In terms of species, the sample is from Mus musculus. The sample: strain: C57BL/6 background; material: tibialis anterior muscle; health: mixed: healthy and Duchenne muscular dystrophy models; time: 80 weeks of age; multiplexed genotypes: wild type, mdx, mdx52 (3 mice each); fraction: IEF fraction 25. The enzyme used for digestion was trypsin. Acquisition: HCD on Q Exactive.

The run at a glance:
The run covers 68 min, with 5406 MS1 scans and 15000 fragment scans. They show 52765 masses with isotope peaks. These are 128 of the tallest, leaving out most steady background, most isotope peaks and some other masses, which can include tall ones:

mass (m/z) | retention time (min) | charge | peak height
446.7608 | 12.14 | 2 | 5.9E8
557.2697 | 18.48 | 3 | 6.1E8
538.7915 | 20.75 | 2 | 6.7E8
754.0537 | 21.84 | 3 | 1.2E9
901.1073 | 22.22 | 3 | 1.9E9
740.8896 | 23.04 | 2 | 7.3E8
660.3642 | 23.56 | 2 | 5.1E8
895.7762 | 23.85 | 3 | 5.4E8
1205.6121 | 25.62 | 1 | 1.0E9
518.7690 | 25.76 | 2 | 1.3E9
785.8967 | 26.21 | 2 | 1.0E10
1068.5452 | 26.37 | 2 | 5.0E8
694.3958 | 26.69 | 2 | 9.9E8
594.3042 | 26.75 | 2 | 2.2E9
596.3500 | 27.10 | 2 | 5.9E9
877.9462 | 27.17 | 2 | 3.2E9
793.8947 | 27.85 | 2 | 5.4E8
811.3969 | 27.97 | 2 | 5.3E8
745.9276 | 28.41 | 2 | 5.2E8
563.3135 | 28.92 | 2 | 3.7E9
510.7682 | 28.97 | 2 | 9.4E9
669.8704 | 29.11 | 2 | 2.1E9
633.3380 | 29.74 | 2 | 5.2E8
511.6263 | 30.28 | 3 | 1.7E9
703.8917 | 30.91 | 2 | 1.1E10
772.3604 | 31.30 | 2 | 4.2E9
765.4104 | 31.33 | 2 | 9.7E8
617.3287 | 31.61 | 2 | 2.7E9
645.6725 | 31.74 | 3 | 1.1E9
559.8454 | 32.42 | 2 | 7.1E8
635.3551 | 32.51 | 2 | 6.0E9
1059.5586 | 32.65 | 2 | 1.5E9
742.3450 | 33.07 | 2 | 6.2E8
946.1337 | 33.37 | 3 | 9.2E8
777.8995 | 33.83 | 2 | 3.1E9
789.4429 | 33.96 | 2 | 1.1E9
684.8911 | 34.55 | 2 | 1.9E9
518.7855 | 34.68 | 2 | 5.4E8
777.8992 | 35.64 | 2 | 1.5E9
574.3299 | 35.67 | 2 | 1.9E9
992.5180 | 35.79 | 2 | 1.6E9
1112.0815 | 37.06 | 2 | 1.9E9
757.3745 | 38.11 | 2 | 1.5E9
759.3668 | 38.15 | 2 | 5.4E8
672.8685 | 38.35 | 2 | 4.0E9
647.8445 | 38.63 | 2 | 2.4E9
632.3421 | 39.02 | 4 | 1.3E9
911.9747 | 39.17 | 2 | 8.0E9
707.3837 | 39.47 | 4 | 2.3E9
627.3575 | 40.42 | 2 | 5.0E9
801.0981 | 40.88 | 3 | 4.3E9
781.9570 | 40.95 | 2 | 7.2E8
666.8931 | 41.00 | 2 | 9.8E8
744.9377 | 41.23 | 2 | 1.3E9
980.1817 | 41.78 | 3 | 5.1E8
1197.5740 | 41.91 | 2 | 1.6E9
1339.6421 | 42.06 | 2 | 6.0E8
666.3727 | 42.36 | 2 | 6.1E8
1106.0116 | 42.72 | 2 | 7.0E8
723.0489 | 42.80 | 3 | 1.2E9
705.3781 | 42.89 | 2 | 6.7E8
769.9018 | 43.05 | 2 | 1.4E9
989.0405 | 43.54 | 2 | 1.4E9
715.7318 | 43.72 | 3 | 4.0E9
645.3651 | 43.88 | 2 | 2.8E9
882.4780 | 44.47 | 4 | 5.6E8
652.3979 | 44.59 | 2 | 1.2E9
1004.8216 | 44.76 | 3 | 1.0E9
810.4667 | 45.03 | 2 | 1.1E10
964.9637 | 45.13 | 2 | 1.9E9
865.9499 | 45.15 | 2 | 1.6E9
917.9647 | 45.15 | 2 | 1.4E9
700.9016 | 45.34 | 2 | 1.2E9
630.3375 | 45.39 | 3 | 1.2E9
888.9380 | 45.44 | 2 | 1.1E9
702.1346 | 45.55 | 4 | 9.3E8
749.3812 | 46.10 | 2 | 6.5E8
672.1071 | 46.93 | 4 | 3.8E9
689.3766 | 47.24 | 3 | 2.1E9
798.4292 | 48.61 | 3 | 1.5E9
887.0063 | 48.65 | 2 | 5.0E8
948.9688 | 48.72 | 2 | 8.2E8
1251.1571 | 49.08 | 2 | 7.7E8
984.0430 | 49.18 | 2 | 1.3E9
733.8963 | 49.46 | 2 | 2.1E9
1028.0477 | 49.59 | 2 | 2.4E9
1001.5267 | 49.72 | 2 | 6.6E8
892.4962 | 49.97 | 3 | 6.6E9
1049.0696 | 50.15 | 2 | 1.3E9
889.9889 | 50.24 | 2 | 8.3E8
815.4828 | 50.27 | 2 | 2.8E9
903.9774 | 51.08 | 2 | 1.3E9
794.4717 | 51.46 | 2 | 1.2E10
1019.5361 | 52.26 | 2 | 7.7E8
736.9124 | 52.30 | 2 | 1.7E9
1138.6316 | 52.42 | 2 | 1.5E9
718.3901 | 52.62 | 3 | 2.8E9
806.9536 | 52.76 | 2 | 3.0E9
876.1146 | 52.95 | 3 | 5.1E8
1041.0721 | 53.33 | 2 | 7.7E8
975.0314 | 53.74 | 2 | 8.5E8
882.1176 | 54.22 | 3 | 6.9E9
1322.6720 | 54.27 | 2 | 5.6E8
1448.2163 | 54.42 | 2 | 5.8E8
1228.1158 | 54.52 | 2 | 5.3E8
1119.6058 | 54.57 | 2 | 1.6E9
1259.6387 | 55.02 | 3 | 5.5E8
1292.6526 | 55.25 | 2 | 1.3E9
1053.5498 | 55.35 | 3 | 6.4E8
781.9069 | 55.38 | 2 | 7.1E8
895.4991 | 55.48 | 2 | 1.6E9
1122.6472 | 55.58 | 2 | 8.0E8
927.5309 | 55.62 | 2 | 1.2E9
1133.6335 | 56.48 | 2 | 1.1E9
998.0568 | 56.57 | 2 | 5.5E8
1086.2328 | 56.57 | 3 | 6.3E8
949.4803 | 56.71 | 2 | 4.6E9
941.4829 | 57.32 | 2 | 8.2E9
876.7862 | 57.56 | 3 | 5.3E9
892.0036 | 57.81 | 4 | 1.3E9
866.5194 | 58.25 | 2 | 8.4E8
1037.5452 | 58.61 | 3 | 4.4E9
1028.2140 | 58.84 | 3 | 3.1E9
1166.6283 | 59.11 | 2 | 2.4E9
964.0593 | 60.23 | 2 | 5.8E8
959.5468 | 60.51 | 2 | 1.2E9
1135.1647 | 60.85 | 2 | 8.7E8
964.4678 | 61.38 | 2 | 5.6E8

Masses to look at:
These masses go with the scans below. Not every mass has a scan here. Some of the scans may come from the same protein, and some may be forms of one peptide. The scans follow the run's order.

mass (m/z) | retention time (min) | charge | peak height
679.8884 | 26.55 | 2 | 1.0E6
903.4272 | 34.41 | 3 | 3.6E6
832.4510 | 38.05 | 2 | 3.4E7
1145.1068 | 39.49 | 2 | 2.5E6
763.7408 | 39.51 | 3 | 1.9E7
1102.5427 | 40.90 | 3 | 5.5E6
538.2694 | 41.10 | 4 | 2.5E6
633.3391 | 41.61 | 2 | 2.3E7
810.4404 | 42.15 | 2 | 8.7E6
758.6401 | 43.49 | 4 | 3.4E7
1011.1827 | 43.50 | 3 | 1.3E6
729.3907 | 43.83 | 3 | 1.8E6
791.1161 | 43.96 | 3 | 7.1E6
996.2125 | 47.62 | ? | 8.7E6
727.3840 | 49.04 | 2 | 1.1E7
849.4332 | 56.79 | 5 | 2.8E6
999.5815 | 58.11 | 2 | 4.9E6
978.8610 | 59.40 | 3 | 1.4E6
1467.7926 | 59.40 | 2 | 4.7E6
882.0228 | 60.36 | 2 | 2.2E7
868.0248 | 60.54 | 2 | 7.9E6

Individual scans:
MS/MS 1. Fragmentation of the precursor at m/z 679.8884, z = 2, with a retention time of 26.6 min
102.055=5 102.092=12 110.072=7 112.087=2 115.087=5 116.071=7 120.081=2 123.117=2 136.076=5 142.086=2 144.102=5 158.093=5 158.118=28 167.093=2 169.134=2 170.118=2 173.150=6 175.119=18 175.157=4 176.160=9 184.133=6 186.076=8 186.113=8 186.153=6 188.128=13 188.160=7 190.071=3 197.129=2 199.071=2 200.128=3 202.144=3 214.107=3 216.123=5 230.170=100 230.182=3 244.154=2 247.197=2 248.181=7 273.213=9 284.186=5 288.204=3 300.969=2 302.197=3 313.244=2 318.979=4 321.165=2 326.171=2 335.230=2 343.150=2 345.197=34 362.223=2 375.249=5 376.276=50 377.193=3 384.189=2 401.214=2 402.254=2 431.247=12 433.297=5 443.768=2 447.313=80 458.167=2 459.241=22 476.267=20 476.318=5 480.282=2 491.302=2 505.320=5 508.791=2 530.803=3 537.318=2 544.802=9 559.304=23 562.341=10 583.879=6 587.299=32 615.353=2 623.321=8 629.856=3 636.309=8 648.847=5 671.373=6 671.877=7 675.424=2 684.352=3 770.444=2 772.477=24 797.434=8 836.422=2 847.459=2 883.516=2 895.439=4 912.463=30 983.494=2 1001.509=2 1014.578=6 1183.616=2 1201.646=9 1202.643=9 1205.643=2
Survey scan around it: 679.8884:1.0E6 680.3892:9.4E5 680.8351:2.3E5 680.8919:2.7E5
Labelled peaks: y1 +K(+229.16) (376.276) | y2 +A (447.313) | y3 +D (562.341) | y4 +L (675.424) | y5 +P (772.477) | y7 +NQ (1014.578) | b1 +(+229.16)-D (345.197) | b2 +N (459.241) | b3 +Q (587.299) | b4 +P (684.352) | b5 +L (797.434) | b6 +D (912.463) | b7 +A (983.494) | y6-17 (883.516) | b6-17 (895.439) | a2 (431.247) | a3 (559.304) | parent-17^2 (671.373) | internal-PLD (326.171) | whole tag (230.170) | parent-17^2 13C (671.877)
Assignment: (+229.16)-DNQPLDAK(+229.16), 0.99

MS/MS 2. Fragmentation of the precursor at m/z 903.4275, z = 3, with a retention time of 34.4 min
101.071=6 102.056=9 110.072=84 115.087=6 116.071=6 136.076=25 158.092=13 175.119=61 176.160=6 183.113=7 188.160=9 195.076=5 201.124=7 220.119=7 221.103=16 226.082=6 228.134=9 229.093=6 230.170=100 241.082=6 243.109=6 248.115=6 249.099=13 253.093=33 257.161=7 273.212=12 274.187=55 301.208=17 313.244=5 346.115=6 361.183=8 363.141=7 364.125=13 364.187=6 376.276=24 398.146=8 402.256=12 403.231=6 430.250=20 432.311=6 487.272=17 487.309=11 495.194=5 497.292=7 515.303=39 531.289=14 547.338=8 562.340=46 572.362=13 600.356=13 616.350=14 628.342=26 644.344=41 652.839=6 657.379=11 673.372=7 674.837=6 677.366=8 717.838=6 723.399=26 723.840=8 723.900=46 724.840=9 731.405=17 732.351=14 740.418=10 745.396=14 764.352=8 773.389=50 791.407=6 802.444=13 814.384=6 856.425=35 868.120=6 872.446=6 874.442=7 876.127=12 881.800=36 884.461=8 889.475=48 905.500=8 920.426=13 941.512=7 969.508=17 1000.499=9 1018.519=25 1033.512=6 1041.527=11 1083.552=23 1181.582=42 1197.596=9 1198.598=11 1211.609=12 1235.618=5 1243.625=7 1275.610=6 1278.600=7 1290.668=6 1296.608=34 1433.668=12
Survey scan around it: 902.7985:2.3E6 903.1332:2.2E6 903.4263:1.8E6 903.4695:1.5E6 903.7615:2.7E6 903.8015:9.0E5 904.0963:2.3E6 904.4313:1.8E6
Labelled peaks: y1 +R (175.119) | y2 +V (274.187) | y3 +E (403.231) | y4 +Q (531.289) | y6 +SL (731.405) | y7 +A (802.444) | y8 +S (889.475) | y9 +E (1018.519) | y10 +Y (1181.582) | y11 +D (1296.608) | y12 +H (1433.668) | b2 +(+229.16)-GK(+100.02) (515.303) | b3 +E (644.344) | b4 +E (773.389) | b5 +M(+15.99) (920.426) | b6 +L (1033.512) | b8 +NQ (1275.610) | b10^2 +HD (764.352) | y1-17 (158.092) | y2-17 (257.161) | y8-17 (872.446) | y9-18 (1000.499) | y11-18 (1278.600) | b2-18 (497.292) | b5-64 (856.425) | b6-64 (969.508) | b7-64 (1083.552) | b8-64 (1211.609) | a2 (487.309) | a3 (616.350) | a4 (745.396) | internal-SL-18 (183.113) | internal-SL (201.124) | internal-LN (228.134) | internal-NQ (243.109) | internal-HD (253.093) | internal-NQHD (495.194) | imm. Q (101.071) | imm. E (102.056) | imm. H (110.072) | imm. Y (136.076) | whole tag (230.170)
Assignment: (+229.16)-GK(+100.02)EEM(+15.99)LNQHDYESASLQEVR, 0.90

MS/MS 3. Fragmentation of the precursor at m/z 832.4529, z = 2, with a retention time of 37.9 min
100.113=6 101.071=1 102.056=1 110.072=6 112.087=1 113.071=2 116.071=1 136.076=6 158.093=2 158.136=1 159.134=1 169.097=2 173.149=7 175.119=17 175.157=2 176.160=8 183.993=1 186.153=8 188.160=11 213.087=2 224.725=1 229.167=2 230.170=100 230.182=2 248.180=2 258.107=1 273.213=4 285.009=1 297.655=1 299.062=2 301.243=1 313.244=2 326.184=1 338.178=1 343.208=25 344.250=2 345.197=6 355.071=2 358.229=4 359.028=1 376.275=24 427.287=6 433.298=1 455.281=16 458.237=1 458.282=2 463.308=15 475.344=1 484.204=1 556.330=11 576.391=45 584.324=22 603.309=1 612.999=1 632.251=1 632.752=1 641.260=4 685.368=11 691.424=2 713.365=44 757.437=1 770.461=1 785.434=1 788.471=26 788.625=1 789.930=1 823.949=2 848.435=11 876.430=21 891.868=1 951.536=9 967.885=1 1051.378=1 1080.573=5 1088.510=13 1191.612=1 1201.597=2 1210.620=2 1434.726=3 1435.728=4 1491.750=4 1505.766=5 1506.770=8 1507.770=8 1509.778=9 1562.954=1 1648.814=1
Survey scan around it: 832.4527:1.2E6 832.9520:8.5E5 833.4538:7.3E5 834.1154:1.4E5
Labelled peaks: y1 +K(+229.16) (376.275) | y2 +S (463.308) | y3 +L (576.391) | y4 +D (691.424) | y5 +P (788.471) | y6 +Y (951.536) | y7 +E (1080.573) | b2 +(+229.16)-PQ (455.281) | b3 +E (584.324) | b4 +E (713.365) | b5 +Y (876.430) | b7 +PD (1088.510) | b8 +L (1201.597) | y5-18 (770.461) | y8-18 (1191.612) | a2 (427.287) | a3 (556.330) | a4 (685.368) | a5 (848.435) | internal-PD (213.087) | internal-QE (258.107) | imm. Q (101.071) | imm. E (102.056) | imm. Y (136.076) | whole tag (230.170)
Assignment: (+229.16)-PQEEYPDLSK(+229.16), 0.99

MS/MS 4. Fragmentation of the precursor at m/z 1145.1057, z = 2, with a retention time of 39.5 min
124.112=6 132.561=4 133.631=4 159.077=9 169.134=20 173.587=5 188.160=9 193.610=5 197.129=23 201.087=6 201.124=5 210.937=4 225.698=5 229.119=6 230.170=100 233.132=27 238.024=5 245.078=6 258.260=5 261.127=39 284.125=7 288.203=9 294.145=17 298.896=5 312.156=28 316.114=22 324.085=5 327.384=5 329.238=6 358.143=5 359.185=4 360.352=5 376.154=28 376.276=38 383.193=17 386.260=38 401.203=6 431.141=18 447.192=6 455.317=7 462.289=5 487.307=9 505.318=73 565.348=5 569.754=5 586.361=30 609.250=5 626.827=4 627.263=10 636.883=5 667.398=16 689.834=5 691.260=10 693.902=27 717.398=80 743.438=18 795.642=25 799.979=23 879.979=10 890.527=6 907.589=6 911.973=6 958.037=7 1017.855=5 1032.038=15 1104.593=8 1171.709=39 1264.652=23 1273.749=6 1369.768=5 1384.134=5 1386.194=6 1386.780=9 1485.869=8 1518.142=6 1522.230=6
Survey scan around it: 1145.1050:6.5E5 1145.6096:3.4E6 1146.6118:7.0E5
Labelled peaks: y1 +K(+229.16) (376.276) | y2 +E (505.318) | y4 +PD (717.398) | y6 +PK(+229.16) (1171.709) | y8^2 +NT (693.902) | y9 +V (1485.869) | y9^2 (743.438) | y10^2 +I (799.979) | b2 +M(+15.99)L (261.127) | b3 +D (376.154) | b4 +A (447.192) | b6 +ED (691.260) | y2-18 (487.307) | y8-17 (1369.768) | b2-64 (197.129) | b3-64 (312.156) | b3-18 (358.143) | b4-64 (383.193) | b6-64 (627.263) | a2 (233.132) | internal-AE (201.087) | internal-LD-28 (201.124) | internal-LD (229.119) | internal-ED (245.078) | internal-DAE (316.114) | internal-DAED (431.141) | internal-PK(+229.16) (455.317) | internal-PK(+229.16)PD (667.398) | whole tag (230.170)
Assignment: M(+15.99)LDAEDIVNTPK(+229.16)PDEK(+229.16), 0.99

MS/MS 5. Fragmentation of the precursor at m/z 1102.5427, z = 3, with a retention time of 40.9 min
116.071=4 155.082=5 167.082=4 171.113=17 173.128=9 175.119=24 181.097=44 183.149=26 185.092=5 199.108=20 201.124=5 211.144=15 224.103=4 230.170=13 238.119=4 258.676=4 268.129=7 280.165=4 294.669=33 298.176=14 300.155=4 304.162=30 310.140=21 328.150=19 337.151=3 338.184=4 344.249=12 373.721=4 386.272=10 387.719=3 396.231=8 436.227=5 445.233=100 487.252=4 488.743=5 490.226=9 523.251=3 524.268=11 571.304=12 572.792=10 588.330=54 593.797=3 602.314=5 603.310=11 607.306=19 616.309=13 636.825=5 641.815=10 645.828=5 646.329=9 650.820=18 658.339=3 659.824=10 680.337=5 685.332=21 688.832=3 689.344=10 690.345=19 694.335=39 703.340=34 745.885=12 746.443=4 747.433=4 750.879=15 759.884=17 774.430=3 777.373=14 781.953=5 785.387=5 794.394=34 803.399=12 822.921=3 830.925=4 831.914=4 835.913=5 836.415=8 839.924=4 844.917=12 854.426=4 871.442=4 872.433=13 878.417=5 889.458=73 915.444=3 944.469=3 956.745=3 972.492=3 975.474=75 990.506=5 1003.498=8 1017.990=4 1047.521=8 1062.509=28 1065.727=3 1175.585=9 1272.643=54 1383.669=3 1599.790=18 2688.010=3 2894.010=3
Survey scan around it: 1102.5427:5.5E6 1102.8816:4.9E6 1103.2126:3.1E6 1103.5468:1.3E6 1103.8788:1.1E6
Labelled peaks: y1 +R (175.119) | y2 +E (304.162) | y4 +GE (490.226) | y5 +L (603.310) | y6 +S (690.345) | y7 +S (777.373) | y8 +T (878.417) | y9 +P (975.474) | y10 +S (1062.509) | y11 +L (1175.585) | y12 +P (1272.643) | y12^2 (636.825) | y15 +PTE (1599.790) | b1 +(+229.16)-R (386.272) | b3 +SN(+0.98) (588.330) | b3^2 (294.669) | b4^2 +S (338.184) | b5 +V (774.430) | b5^2 (387.719) | b6 +D (889.458) | b6^2 (445.233) | b7 +T (990.506) | b8 +G (1047.521) | b8^2 (524.268) | b9^2 +P (572.792) | b10^2 +S (616.309) | b11^2 +S (659.824) | b12^2 +S (703.340) | b13^2 +L (759.884) | b14^2 +S (803.399) | y13-18 (1383.669) | b3-17 (571.304) | b4-17 (658.339) | b6-18 (871.442) | b6-17 (872.433) | b6-18^2 (436.227) | b7-18 (972.492) | b10-18^2 (607.306) | b11-18^2 (650.820) | b12-18^2 (694.335) | b13-18^2 (750.879) | b14-18^2 (794.394) | b15-18^2 (844.917) | b17-17^2 (944.469) | internal-GP (155.082) | internal-PS-18 (167.082) | internal-LG (171.113) | internal-SL-28 (173.128) | internal-TP-18 (181.097) | internal-PL-28 (183.149) | internal-PS (185.092) | internal-TP (199.108) | internal-SL (201.124) | internal-PL (211.144) | internal-PLS-18 (280.165) | internal-PLS (298.176) | internal-TPT (300.155) | internal-PTE-18 (310.140) | internal-PTE (328.150) | whole tag (230.170)
Assignment: (+229.16)-RSN(+0.98)SVDTGPSSSLSTPTEPLSPTSSLGEER, 0.95

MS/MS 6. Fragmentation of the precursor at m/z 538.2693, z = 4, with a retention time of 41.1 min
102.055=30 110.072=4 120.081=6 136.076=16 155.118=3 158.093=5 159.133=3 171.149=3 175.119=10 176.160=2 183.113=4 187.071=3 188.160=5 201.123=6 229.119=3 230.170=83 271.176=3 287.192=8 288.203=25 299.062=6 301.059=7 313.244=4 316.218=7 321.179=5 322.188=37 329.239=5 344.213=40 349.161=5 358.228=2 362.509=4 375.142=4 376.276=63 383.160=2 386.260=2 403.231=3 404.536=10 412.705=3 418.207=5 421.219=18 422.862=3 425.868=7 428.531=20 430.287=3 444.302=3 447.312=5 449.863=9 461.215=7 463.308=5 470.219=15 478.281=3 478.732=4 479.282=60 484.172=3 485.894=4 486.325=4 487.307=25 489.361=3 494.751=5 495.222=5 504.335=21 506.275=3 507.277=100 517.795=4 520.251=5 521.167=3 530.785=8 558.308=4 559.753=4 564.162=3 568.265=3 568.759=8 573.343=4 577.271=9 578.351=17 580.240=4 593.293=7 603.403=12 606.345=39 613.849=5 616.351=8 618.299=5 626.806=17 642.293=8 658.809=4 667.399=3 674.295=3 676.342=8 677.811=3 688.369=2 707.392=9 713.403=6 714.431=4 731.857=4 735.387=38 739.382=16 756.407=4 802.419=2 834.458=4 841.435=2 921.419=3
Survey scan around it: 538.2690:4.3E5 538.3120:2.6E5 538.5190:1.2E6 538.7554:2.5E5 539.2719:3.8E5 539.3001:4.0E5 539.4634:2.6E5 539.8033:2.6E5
Labelled peaks: y1 +K(+229.16) (376.276) | y2 +Q (504.335) | y3 +V (603.403) | y5 +AE(+37.95) (841.435) | y5^2 (421.219) | y6^2 +D (478.732) | y9^2 +VNM(+15.99) (658.809) | b1 +(+229.16)-G (287.192) | b2 +G (344.213) | b3 +Y (507.277) | b4 +V (606.345) | b5 +E (735.387) | b6 +V (834.458) | y2-18 (486.325) | y2-17 (487.307) | y5-17^2 (412.705) | y6-17^2 (470.219) | y9-64^2 (626.806) | a2 (316.218) | a3 (479.282) | a4 (578.351) | a5 (707.392) | internal-DA (187.071) | internal-VE-28 (201.123) | internal-VE (229.119) | imm. E (102.055) | imm. Y (136.076) | whole tag (230.170)
Assignment: (+229.16)-GGYVEVVNM(+15.99)DAEVQK(+229.16) with a calcium ion in place of two protons (+37.947 Da) (unlocalised), 0.90

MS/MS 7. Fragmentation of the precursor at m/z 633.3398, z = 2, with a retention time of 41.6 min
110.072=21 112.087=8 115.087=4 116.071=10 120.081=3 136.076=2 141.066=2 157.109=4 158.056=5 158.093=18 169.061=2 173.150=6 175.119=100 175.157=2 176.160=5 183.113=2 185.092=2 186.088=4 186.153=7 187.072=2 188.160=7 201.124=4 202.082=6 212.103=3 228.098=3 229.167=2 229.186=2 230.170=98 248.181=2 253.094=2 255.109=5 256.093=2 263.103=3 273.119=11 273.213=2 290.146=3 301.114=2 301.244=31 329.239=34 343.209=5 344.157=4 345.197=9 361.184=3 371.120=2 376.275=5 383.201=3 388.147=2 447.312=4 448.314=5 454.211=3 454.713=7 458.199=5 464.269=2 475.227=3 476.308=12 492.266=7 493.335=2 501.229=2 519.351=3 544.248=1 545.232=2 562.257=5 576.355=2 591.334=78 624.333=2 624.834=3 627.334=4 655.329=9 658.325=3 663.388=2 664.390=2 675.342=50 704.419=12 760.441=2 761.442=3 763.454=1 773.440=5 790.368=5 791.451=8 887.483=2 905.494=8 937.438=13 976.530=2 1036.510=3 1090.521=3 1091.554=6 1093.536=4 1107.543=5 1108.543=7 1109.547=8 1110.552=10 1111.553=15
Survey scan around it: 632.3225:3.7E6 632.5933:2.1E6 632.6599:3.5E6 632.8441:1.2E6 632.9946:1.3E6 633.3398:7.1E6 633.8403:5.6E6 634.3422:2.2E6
Labelled peaks: y1 +R (175.119) | y2 +D (290.146) | y3 +A (361.184) | y4 +N (475.227) | y5 +S (562.257) | y6 +I (675.342) | y7 +D (790.368) | y8 +F (937.438) | b1 +(+229.16)-V (329.239) | b2 +F (476.308) | b3 +D (591.334) | b4 +I (704.419) | b5 +S (791.451) | b6 +N (905.494) | b7 +A (976.530) | b8 +D (1091.554) | y1-18 (157.109) | y1-17 (158.093) | y2-17 (273.119) | y3-17 (344.157) | y4-17 (458.199) | y5-18 (544.248) | y5-17 (545.232) | b5-18 (773.440) | b6-18 (887.483) | a1 (301.244) | a2 (448.314) | a5 (763.454) | parent-18^2 (624.333) | internal-IS-18 (183.113) | internal-NA (186.088) | internal-AD (187.072) | internal-IS (201.124) | internal-SN (202.082) | internal-FD (263.103) | internal-NAD (301.114) | internal-SNAD (388.147) | imm. R-17 (112.087) | imm. F (120.081) | whole tag (230.170) | parent-18^2 13C (624.834)
Assignment: (+229.16)-VFDISNADR, 0.99

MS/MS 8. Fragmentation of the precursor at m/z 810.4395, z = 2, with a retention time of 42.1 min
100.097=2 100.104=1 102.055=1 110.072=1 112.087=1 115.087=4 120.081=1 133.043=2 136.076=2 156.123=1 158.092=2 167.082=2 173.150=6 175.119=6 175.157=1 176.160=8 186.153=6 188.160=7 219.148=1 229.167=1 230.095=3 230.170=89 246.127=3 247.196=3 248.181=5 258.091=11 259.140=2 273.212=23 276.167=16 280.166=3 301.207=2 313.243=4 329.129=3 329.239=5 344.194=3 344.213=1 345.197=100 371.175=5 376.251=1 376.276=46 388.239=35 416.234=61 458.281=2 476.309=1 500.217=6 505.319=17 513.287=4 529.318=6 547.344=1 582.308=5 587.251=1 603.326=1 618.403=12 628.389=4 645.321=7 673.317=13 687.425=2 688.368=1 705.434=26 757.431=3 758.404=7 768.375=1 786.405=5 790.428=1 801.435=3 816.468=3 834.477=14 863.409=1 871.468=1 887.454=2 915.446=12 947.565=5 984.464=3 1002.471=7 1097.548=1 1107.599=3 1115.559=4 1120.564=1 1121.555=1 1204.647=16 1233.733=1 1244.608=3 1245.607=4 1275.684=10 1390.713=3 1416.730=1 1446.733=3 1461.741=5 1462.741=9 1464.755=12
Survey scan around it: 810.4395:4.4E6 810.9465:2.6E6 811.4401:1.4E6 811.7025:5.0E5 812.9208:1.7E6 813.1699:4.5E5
Labelled peaks: y1 +K(+229.16) (376.276) | y2 +E (505.319) | y3 +L (618.403) | y4 +S (705.434) | y5 +E (834.477) | y6 +I (947.565) | y7 +C(+57.02) (1107.599) | y8 +P (1204.647) | y9 +A (1275.684) | b1 +(+229.16)-D (345.197) | b2 +A (416.234) | b3 +P (513.287) | b4 +C(+57.02) (673.317) | b5 +I (786.405) | b6 +E (915.446) | b7 +S (1002.471) | b8 +L (1115.559) | b9 +E (1244.608) | y4-18 (687.425) | y5-18 (816.468) | b7-18 (984.464) | b8-18 (1097.548) | a2 (388.239) | a4 (645.321) | a5 (758.404) | a6 (887.454) | parent-18^2 (801.435) | internal-PC(+57.02)-28 (230.095) | internal-PC(+57.02) (258.091) | internal-APC(+57.02) (329.129) | internal-PC(+57.02)I (371.175) | internal-PC(+57.02)IE (500.217) | internal-PC(+57.02)IES (587.251) | imm. E (102.055) | imm. C(cam) (133.043) | whole tag (230.170) | b9 13C (1245.607)
Assignment: (+229.16)-DAPC(+57.02)IESLEK(+229.16), 0.99

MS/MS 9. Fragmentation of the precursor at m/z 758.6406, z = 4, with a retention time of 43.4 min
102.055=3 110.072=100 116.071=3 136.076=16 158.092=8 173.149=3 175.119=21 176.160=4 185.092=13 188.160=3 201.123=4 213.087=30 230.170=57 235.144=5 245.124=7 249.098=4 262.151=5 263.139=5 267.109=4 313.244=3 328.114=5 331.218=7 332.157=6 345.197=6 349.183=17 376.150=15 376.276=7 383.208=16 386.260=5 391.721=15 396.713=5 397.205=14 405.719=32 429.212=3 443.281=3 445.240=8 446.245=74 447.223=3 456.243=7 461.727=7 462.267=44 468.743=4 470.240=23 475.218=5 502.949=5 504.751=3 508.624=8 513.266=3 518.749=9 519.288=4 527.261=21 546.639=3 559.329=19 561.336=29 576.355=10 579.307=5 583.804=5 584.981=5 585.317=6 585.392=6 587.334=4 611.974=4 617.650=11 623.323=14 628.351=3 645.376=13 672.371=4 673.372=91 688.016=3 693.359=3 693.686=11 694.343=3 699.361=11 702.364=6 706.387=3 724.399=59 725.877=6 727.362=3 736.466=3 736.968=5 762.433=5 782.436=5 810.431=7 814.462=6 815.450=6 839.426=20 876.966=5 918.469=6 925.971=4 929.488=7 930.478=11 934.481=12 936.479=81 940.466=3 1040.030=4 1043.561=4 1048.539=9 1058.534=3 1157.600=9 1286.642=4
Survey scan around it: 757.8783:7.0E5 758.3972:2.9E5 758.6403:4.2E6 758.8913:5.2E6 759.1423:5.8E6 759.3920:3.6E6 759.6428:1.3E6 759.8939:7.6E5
Labelled peaks: y1 +R (175.119) | y2 +S (262.151) | y3 +S (349.183) | y4 +L (462.267) | y5 +V (561.336) | y6 +Y (724.399) | y7 +N(+0.98) (839.426) | y8 +P (936.479) | y8^2 (468.743) | b1 +(+229.16)-T (331.218) | b2 +D (446.245) | b3 +L (559.329) | b4 +N (673.372) | b5 +H (810.431) | b5^2 (405.719) | b6^2 +E (470.240) | b7^2 +N (527.261) | b8^2 +L (583.804) | b9^2 +K(+229.16) (762.433) | b9^3 (508.624) | b11^3 +GG (546.639) | b12^2 +D (876.966) | b12^3 (584.981) | b13^2 +D (934.481) | b13^3 (623.323) | b15^2 +LD (1048.539) | b15^3 (699.361) | y1-17 (158.092) | y2-17 (245.124) | y3-17 (332.157) | y4-17 (445.240) | y6-18 (706.387) | y8-18 (918.469) | b5-18^2 (396.713) | b5-17^2 (397.205) | b6-17^2 (461.727) | b7-17^2 (518.749) | b10-17^2 (782.436) | b13-17^2 (925.971) | b15-17^2 (1040.030) | a4 (645.376) | internal-DP-28 (185.092) | internal-LS (201.123) | internal-DP (213.087) | internal-YV-28 (235.144) | internal-HE-18 (249.098) | internal-YV (263.139) | internal-HE (267.109) | internal-DPN(+0.98) (328.114) | internal-PN(+0.98)Y (376.150) | internal-PN(+0.98)YV (475.218) | internal-NLK(+229.16) (585.392) | internal-K(+229.16)GGD (587.334) | imm. E (102.055) | imm. H (110.072) | imm. Y (136.076) | whole tag (230.170) | b12^3 13C (585.317)
Assignment: (+229.16)-TDLNHENLK(+229.16)GGDDLDPN(+0.98)YVLSSR, 0.99

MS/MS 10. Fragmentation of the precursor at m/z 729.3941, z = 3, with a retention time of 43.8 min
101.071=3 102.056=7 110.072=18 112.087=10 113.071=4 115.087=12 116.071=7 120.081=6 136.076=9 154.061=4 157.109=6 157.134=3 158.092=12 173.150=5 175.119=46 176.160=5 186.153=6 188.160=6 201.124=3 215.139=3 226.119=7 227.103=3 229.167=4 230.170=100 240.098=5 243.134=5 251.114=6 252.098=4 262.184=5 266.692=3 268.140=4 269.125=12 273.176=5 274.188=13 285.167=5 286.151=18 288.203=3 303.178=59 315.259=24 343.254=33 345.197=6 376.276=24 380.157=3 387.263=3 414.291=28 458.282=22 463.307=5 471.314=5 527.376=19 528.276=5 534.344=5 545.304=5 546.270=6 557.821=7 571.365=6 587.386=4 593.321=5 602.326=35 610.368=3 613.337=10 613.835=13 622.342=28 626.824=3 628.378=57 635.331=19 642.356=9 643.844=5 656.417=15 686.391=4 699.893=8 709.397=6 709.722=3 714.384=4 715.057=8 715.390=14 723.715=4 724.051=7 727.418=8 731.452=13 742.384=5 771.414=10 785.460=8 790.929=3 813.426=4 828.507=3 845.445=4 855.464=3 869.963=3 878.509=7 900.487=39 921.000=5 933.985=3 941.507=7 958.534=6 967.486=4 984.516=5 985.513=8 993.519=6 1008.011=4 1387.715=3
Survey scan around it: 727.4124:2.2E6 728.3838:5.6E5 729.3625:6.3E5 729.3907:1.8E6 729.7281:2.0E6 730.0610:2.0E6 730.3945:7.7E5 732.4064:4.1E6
Labelled peaks: y1 +R (175.119) | y2 +Q (303.178) | y4 +LE (545.304) | y5 +G (602.326) | b1 +(+229.16)-I (343.254) | b2 +A (414.291) | b3 +L (527.376) | b4 +E (656.417) | b5 +E (785.460) | b6 +D (900.487) | b8^2 +ER (593.321) | b10^2 +LE (714.384) | y1-18 (157.109) | y1-17 (158.092) | y2-18 (285.167) | y2-17 (286.151) | y4-17 (528.276) | a1 (315.259) | imm. Q (101.071) | imm. E (102.056) | imm. R-17 (112.087) | whole tag (230.170)
Assignment: (+229.16)-IALEEDERLERGLEQR isolated at M+1, 0.75 / (+229.16)-IALEEDERLERGLEQ(+0.98)R, 0.15

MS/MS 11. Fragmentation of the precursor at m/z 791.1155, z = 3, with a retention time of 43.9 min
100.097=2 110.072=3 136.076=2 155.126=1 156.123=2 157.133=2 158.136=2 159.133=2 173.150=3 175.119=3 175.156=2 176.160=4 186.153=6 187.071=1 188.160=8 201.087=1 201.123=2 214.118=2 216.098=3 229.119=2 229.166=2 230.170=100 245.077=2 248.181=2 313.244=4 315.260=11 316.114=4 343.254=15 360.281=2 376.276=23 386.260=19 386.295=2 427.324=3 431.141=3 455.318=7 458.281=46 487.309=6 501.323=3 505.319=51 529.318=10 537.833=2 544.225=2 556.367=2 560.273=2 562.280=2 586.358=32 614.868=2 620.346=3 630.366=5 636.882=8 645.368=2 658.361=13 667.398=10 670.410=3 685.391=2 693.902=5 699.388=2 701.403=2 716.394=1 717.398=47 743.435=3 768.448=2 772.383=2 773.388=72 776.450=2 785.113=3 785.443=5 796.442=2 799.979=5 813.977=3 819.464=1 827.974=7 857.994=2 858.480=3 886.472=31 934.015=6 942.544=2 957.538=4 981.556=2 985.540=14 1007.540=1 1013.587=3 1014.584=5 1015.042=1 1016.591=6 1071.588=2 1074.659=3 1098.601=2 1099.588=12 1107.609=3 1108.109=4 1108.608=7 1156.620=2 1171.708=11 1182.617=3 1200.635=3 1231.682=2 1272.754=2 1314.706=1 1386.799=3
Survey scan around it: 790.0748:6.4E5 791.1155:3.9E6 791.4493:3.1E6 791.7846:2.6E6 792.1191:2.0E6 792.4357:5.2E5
Against scan 4, this peptide measures about 82.13 Da heavier. Shared peaks include that scan's y1, y2, y4, y6, y8^2, y9^2 and y10^2. Shifted by that mass: that scan's b2 to 343.254 (b1 here), b3 to 458.281 (b2 here), b4 to 529.318 (b3 here), b6 to 773.388 (b5 here).
Labelled peaks: y1 +K(+229.16) (376.276) | y2 +E (505.319) | y3 +D (620.346) | y4 +P (717.398) | y5 +K(+229.16) (1074.659) | y5^2 (537.833) | y6 +P (1171.708) | y6^2 (586.358) | y7 +T (1272.754) | y7^2 (636.882) | y8 +N (1386.799) | y8^2 (693.902) | y9^2 +V (743.435) | y10^2 +I (799.979) | y13^2 +AED (957.538) | y14^2 +D (1015.042) | b1 +(+229.16)-L (343.254) | b2 +D (458.281) | b3 +A (529.318) | b4 +E (658.361) | b5 +D (773.388) | b6 +I (886.472) | b7 +V (985.540) | b8 +N (1099.588) | b9 +T (1200.635) | b11^2 +PK(+229.16) (827.974) | b13^2 +PD (934.015) | y2-18 (487.309) | y4-18 (699.388) | y8-17^2 (685.391) | b9-18 (1182.617) | b11-17^2 (819.464) | a1 (315.260) | a3 (501.323) | a4 (630.366) | a6 (858.480) | a8 (1071.588) | parent-18^3 (785.113) | parent-17^3 (785.443) | internal-DA (187.071) | internal-AE (201.087) | internal-DI-28 (201.123) | internal-VN (214.118) | internal-NT (216.098) | internal-DI (229.119) | internal-ED (245.077) | internal-DAE (316.114) | internal-PK(+229.16)-28 (427.324) | internal-DAED (431.141) | internal-PK(+229.16) (455.318) | internal-TPK(+229.16) (556.367) | internal-PK(+229.16)PD (667.398) | internal-NTPK(+229.16) (670.410) | internal-PK(+229.16)PDE (796.442) | whole tag (230.170)
Assignment: (+229.16)-LDAEDIVNTPK(+229.16)PDEK(+229.16), 0.99

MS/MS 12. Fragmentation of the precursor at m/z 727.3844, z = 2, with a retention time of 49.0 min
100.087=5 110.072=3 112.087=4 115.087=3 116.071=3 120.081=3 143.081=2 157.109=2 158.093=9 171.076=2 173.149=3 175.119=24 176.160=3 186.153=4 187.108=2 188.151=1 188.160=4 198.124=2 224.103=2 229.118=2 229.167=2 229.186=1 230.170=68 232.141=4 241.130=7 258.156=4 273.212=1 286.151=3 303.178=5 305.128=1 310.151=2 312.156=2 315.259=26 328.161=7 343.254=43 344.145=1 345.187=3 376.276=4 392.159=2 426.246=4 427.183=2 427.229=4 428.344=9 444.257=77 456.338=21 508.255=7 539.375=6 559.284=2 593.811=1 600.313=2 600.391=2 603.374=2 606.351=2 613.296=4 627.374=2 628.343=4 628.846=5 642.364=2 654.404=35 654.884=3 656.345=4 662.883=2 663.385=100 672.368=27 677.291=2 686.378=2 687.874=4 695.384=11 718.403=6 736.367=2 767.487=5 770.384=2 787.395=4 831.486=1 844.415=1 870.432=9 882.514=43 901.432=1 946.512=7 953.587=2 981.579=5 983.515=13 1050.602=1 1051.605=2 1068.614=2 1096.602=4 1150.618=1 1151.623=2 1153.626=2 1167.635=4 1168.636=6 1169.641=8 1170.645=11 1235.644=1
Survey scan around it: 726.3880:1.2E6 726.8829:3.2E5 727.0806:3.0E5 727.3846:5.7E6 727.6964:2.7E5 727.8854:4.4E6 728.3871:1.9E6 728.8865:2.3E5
Labelled peaks: y1 +R (175.119) | y4 +VSM(+15.99) (508.255) | y6 +LD (736.367) | b1 +(+229.16)-L (343.254) | b2 +L (456.338) | b3 +M(+15.99) (603.374) | b4 +D (718.403) | b5 +L (831.486) | b6 +D (946.512) | y1-18 (157.109) | y1-17 (158.093) | y2-64 (258.156) | y2-17 (305.128) | y3-64 (345.187) | y3-17 (392.159) | y4-64 (444.257) | y5-64 (559.284) | y6-64 (672.368) | y7-64 (787.395) | b3-64 (539.375) | b4-64 (654.404) | b5-64 (767.487) | b6-64 (882.514) | b7-64 (981.579) | b8-64 (1068.614) | a1 (315.259) | a2 (428.344) | parent-64^2 (695.384) | internal-DLD (344.145) | imm. R-17 (112.087) | whole tag (230.170)
Assignment: (+229.16)-LLM(+15.99)DLDVSM(+15.99)R, 0.99

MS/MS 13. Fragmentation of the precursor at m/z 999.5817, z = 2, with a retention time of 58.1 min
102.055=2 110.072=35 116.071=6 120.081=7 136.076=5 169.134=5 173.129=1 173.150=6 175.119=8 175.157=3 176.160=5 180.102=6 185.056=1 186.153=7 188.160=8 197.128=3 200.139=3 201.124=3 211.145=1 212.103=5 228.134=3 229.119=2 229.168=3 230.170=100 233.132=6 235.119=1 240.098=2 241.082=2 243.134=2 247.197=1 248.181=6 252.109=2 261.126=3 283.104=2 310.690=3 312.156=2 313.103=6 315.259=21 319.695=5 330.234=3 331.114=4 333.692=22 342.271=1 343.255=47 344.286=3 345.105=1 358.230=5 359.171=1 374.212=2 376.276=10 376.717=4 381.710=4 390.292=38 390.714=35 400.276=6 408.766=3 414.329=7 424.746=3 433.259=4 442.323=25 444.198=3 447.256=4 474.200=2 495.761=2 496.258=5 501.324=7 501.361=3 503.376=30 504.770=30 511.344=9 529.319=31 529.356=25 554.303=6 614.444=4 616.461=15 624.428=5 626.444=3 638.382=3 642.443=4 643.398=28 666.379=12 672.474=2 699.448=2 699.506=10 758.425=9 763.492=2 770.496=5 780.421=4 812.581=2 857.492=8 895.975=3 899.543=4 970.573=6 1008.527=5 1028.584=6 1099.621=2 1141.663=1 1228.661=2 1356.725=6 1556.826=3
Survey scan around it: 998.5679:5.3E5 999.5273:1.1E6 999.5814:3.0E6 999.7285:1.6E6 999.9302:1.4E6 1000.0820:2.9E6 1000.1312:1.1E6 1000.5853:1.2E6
Labelled peaks: y1 +K(+229.16) (376.276) | y4 +GN(-17.03)L (643.398) | y5 +D (758.425) | y6 +V (857.492) | y7 +I (970.573) | y8 +E (1099.621) | y9 +E (1228.661) | y11 +GA (1356.725) | y13 +SI (1556.826) | b1 +(+229.16)-L (343.255) | b2 +V (442.323) | b3 +S (529.356) | b4 +I (642.443) | b6 +GA (770.496) | b7 +E (899.543) | b8 +E (1028.584) | b9 +I (1141.663) | b3-18 (511.344) | b4-18 (624.428) | a1 (315.259) | a2 (414.329) | a3 (501.361) | a4 (614.444) | imm. E (102.055) | whole tag (230.170)
Assignment: (+229.16)-LVSIGAEEIVDGN(-17.03)LK(+229.16), 0.70

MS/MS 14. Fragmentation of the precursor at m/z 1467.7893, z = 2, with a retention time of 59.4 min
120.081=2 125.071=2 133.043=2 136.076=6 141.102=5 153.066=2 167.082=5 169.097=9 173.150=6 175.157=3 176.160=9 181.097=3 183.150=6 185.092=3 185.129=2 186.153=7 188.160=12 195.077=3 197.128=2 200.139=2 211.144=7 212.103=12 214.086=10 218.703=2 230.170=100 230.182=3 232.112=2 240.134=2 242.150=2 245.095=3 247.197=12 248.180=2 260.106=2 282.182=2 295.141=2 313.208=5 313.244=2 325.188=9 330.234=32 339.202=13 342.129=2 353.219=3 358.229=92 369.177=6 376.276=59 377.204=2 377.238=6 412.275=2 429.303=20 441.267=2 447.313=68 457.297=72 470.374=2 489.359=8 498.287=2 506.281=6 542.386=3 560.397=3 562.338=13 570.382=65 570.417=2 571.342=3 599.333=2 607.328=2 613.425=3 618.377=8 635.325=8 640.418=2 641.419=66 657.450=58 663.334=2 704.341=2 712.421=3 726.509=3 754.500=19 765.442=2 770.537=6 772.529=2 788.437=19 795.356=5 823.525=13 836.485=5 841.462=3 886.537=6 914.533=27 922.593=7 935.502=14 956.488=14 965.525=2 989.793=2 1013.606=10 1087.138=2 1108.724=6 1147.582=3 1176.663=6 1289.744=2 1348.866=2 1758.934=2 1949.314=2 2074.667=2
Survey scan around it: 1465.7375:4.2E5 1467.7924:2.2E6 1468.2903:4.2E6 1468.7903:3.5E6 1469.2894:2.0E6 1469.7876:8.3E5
Labelled peaks: y1 +K(+229.16) (376.276) | y2 +A (447.313) | y3 +D (562.338) | y5 +PE (788.437) | y6 +F (935.502) | y8 +PD (1147.582) | b1 +(+229.16)-Q (358.229) | b2 +V (457.297) | b3 +L (570.382) | b4 +A (641.419) | b5 +L (754.500) | b6 +C(+57.02) (914.533) | b7 +V (1013.606) | b8 +Y (1176.663) | a1 (330.234) | a2 (429.303) | a3 (542.386) | a4 (613.425) | a5 (726.509) | a6 (886.537) | internal-SP-18 (167.082) | internal-SP (185.092) | internal-LA (185.129) | internal-PN (212.103) | internal-C(+57.02)V-28 (232.112) | internal-C(+57.02)V (260.106) | internal-PNL (325.188) | internal-PED (342.129) | imm. F (120.081) | imm. C(cam) (133.043) | imm. Y (136.076) | whole tag (230.170)
Assignment: (+229.16)-QVLALC(+57.02)VYPNLLSSPDFPEDAK(+229.16), 0.99

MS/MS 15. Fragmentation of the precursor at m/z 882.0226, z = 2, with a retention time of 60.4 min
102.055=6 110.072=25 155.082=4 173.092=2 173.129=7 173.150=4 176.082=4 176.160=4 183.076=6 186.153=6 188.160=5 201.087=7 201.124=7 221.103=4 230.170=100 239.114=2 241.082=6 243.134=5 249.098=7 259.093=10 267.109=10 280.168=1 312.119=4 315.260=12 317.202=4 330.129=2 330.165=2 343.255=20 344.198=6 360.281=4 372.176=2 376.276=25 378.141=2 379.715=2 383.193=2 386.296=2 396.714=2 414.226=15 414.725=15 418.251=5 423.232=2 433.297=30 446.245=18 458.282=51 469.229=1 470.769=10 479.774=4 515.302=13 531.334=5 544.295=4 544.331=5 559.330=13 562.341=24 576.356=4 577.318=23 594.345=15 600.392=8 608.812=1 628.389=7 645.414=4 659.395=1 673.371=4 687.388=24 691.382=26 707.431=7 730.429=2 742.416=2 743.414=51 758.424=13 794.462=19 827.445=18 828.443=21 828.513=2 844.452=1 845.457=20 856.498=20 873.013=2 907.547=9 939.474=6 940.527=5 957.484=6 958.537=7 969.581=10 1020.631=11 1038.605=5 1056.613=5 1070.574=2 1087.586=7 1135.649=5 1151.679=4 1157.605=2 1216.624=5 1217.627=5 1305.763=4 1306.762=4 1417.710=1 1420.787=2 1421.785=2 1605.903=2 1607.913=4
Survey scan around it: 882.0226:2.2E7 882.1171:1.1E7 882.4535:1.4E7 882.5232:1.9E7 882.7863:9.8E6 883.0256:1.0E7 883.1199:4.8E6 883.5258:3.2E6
Labelled peaks: y1 +K(+229.16) (376.276) | y2 +W(+31.99) (594.345) | y3 +I (707.431) | y4 +S (794.462) | y5 +I (907.547) | y6 +L (1020.631) | y7 +D (1135.649) | y9 +GL (1305.763) | y10 +D (1420.787) | b1 +(+229.16)-L (343.255) | b2 +D (458.282) | b3 +G (515.302) | b4 +L (628.389) | b5 +D (743.414) | b6 +L (856.498) | b7 +I (969.581) | b8 +S (1056.613) | y2-17 (577.318) | y7-18^2 (559.330) | b8-18 (1038.605) | b9-18 (1151.679) | a1 (315.260) | a4 (600.392) | parent-18^2 (873.013) | whole tag (230.170) | y9 13C (1306.762) | y10 13C (1421.785)
Assignment: (+229.16)-LDGLDLISIW(+31.99)K(+229.16), 0.90

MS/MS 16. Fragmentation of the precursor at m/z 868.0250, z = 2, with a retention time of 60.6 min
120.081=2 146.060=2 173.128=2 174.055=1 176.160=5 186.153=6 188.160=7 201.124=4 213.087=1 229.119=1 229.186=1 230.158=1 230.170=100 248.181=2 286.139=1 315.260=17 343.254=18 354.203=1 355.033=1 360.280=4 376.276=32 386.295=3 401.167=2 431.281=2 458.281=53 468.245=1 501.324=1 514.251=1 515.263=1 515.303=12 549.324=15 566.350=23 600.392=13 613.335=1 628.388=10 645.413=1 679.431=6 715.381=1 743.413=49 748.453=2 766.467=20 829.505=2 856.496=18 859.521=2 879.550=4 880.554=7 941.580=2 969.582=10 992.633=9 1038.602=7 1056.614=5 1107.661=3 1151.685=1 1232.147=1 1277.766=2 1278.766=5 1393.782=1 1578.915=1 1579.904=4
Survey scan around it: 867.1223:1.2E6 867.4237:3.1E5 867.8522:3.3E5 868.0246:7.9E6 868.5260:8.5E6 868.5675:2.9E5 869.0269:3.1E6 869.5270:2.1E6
Relative to scan 15, this peptide measures about 28.00 Da lighter. Shared peaks include scan 15's b2, b3, b4, b5, b6, b7, b8 and y1. Moved by the same mass: scan 15's y2 to 566.350, y3 to 679.431, y4 to 766.467, y5 to 879.550, y6 to 992.633.
Labelled peaks: y1 +K(+229.16) (376.276) | y2 +W(+3.99) (566.350) | y3 +I (679.431) | y4 +S (766.467) | y5 +I (879.550) | y6 +L (992.633) | y7 +D (1107.661) | y9 +GL (1277.766) | b1 +(+229.16)-L (343.254) | b2 +D (458.281) | b3 +G (515.303) | b4 +L (628.388) | b5 +D (743.413) | b6 +L (856.496) | b7 +I (969.582) | b8 +S (1056.614) | y2-17 (549.324) | y4-18 (748.453) | b8-18 (1038.602) | b9-18 (1151.685) | a1 (315.260) | a4 (600.392) | internal-IS-28 (173.128) | internal-IS (201.124) | internal-LD (229.119) | internal-DGL (286.139) | internal-DGLD (401.167) | whole tag (230.170)
Assignment: (+229.16)-LDGLDLISIW(+3.99)K(+229.16), 0.90

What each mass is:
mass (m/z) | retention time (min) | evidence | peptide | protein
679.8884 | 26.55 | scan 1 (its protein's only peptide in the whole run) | (+229.16)-DNQPLDAK(+229.16) | Hfe (rests on one peptide)
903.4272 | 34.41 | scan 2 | (+229.16)-GK(+100.02)EEM(+15.99)LNQHDYESASLQEVR | Actn3
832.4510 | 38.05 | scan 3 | (+229.16)-PQEEYPDLSK(+229.16) | Ckm
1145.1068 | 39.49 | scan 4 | M(+15.99)LDAEDIVNTPK(+229.16)PDEK(+229.16) | Actn3
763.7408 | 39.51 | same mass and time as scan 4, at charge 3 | M(+15.99)LDAEDIVNTPK(+229.16)PDEK(+229.16) | Actn3
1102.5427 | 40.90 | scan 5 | (+229.16)-RSN(+0.98)SVDTGPSSSLSTPTEPLSPTSSLGEER | Gys1
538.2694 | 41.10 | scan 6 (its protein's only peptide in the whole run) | (+229.16)-GGYVEVVNM(+15.99)DAEVQK(+229.16) and a calcium ion in place of two protons (+37.947 Da), position not fixed by the fragments | Gpt (rests on one peptide)
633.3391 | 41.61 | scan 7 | (+229.16)-VFDISNADR | Ckm
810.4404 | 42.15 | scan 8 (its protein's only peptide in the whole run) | (+229.16)-DAPC(+57.02)IESLEK(+229.16) | Mylk4 (rests on one peptide)
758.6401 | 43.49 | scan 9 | (+229.16)-TDLNHENLK(+229.16)GGDDLDPN(+0.98)YVLSSR | Ckm
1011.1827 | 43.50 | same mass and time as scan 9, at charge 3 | (+229.16)-TDLNHENLK(+229.16)GGDDLDPN(+0.98)YVLSSR | Ckm
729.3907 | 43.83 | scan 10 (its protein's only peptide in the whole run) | (+229.16)-IALEEDERLERGLEQR isolated at M+1 (uncertain) | Ehbp1l1 (rests on one peptide)
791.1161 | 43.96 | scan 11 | (+229.16)-LDAEDIVNTPK(+229.16)PDEK(+229.16) | Actn3
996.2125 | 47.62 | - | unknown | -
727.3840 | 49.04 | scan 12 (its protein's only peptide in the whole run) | (+229.16)-LLM(+15.99)DLDVSM(+15.99)R | Map2k6 (rests on one peptide)
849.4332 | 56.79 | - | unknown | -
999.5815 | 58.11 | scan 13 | (+229.16)-LVSIGAEEIVDGN(-17.03)LK(+229.16) (uncertain) | Actn3, if the peptide is right
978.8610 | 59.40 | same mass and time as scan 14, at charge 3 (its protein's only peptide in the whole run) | (+229.16)-QVLALC(+57.02)VYPNLLSSPDFPEDAK(+229.16) | Gpt (rests on one peptide)
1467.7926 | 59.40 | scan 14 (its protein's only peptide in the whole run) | (+229.16)-QVLALC(+57.02)VYPNLLSSPDFPEDAK(+229.16) | Gpt (rests on one peptide)
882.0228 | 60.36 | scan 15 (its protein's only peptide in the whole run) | (+229.16)-LDGLDLISIW(+31.99)K(+229.16) | Alpl (rests on one peptide)
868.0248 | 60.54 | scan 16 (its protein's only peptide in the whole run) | (+229.16)-LDGLDLISIW(+3.99)K(+229.16) | Alpl (rests on one peptide)

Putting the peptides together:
- Scans 2, 4 and 11: 3 peptides of Alpha-actinin-3 (Actn3, O88990). These scans cover residues 234-249 and 425-444 of its 900 residues. Scan 13 may belong here too.
- Scans 3, 7 and 9: 3 peptides of Creatine kinase M-type (Ckm, P07310). These scans cover residues 16-25, 108-130 and 333-341 of its 381 residues.
- Scans 6 and 14: 2 peptides of Alanine aminotransferase 1 (Gpt, Q8QZR5). These scans cover residues 84-105 and 324-338 of its 496 residues.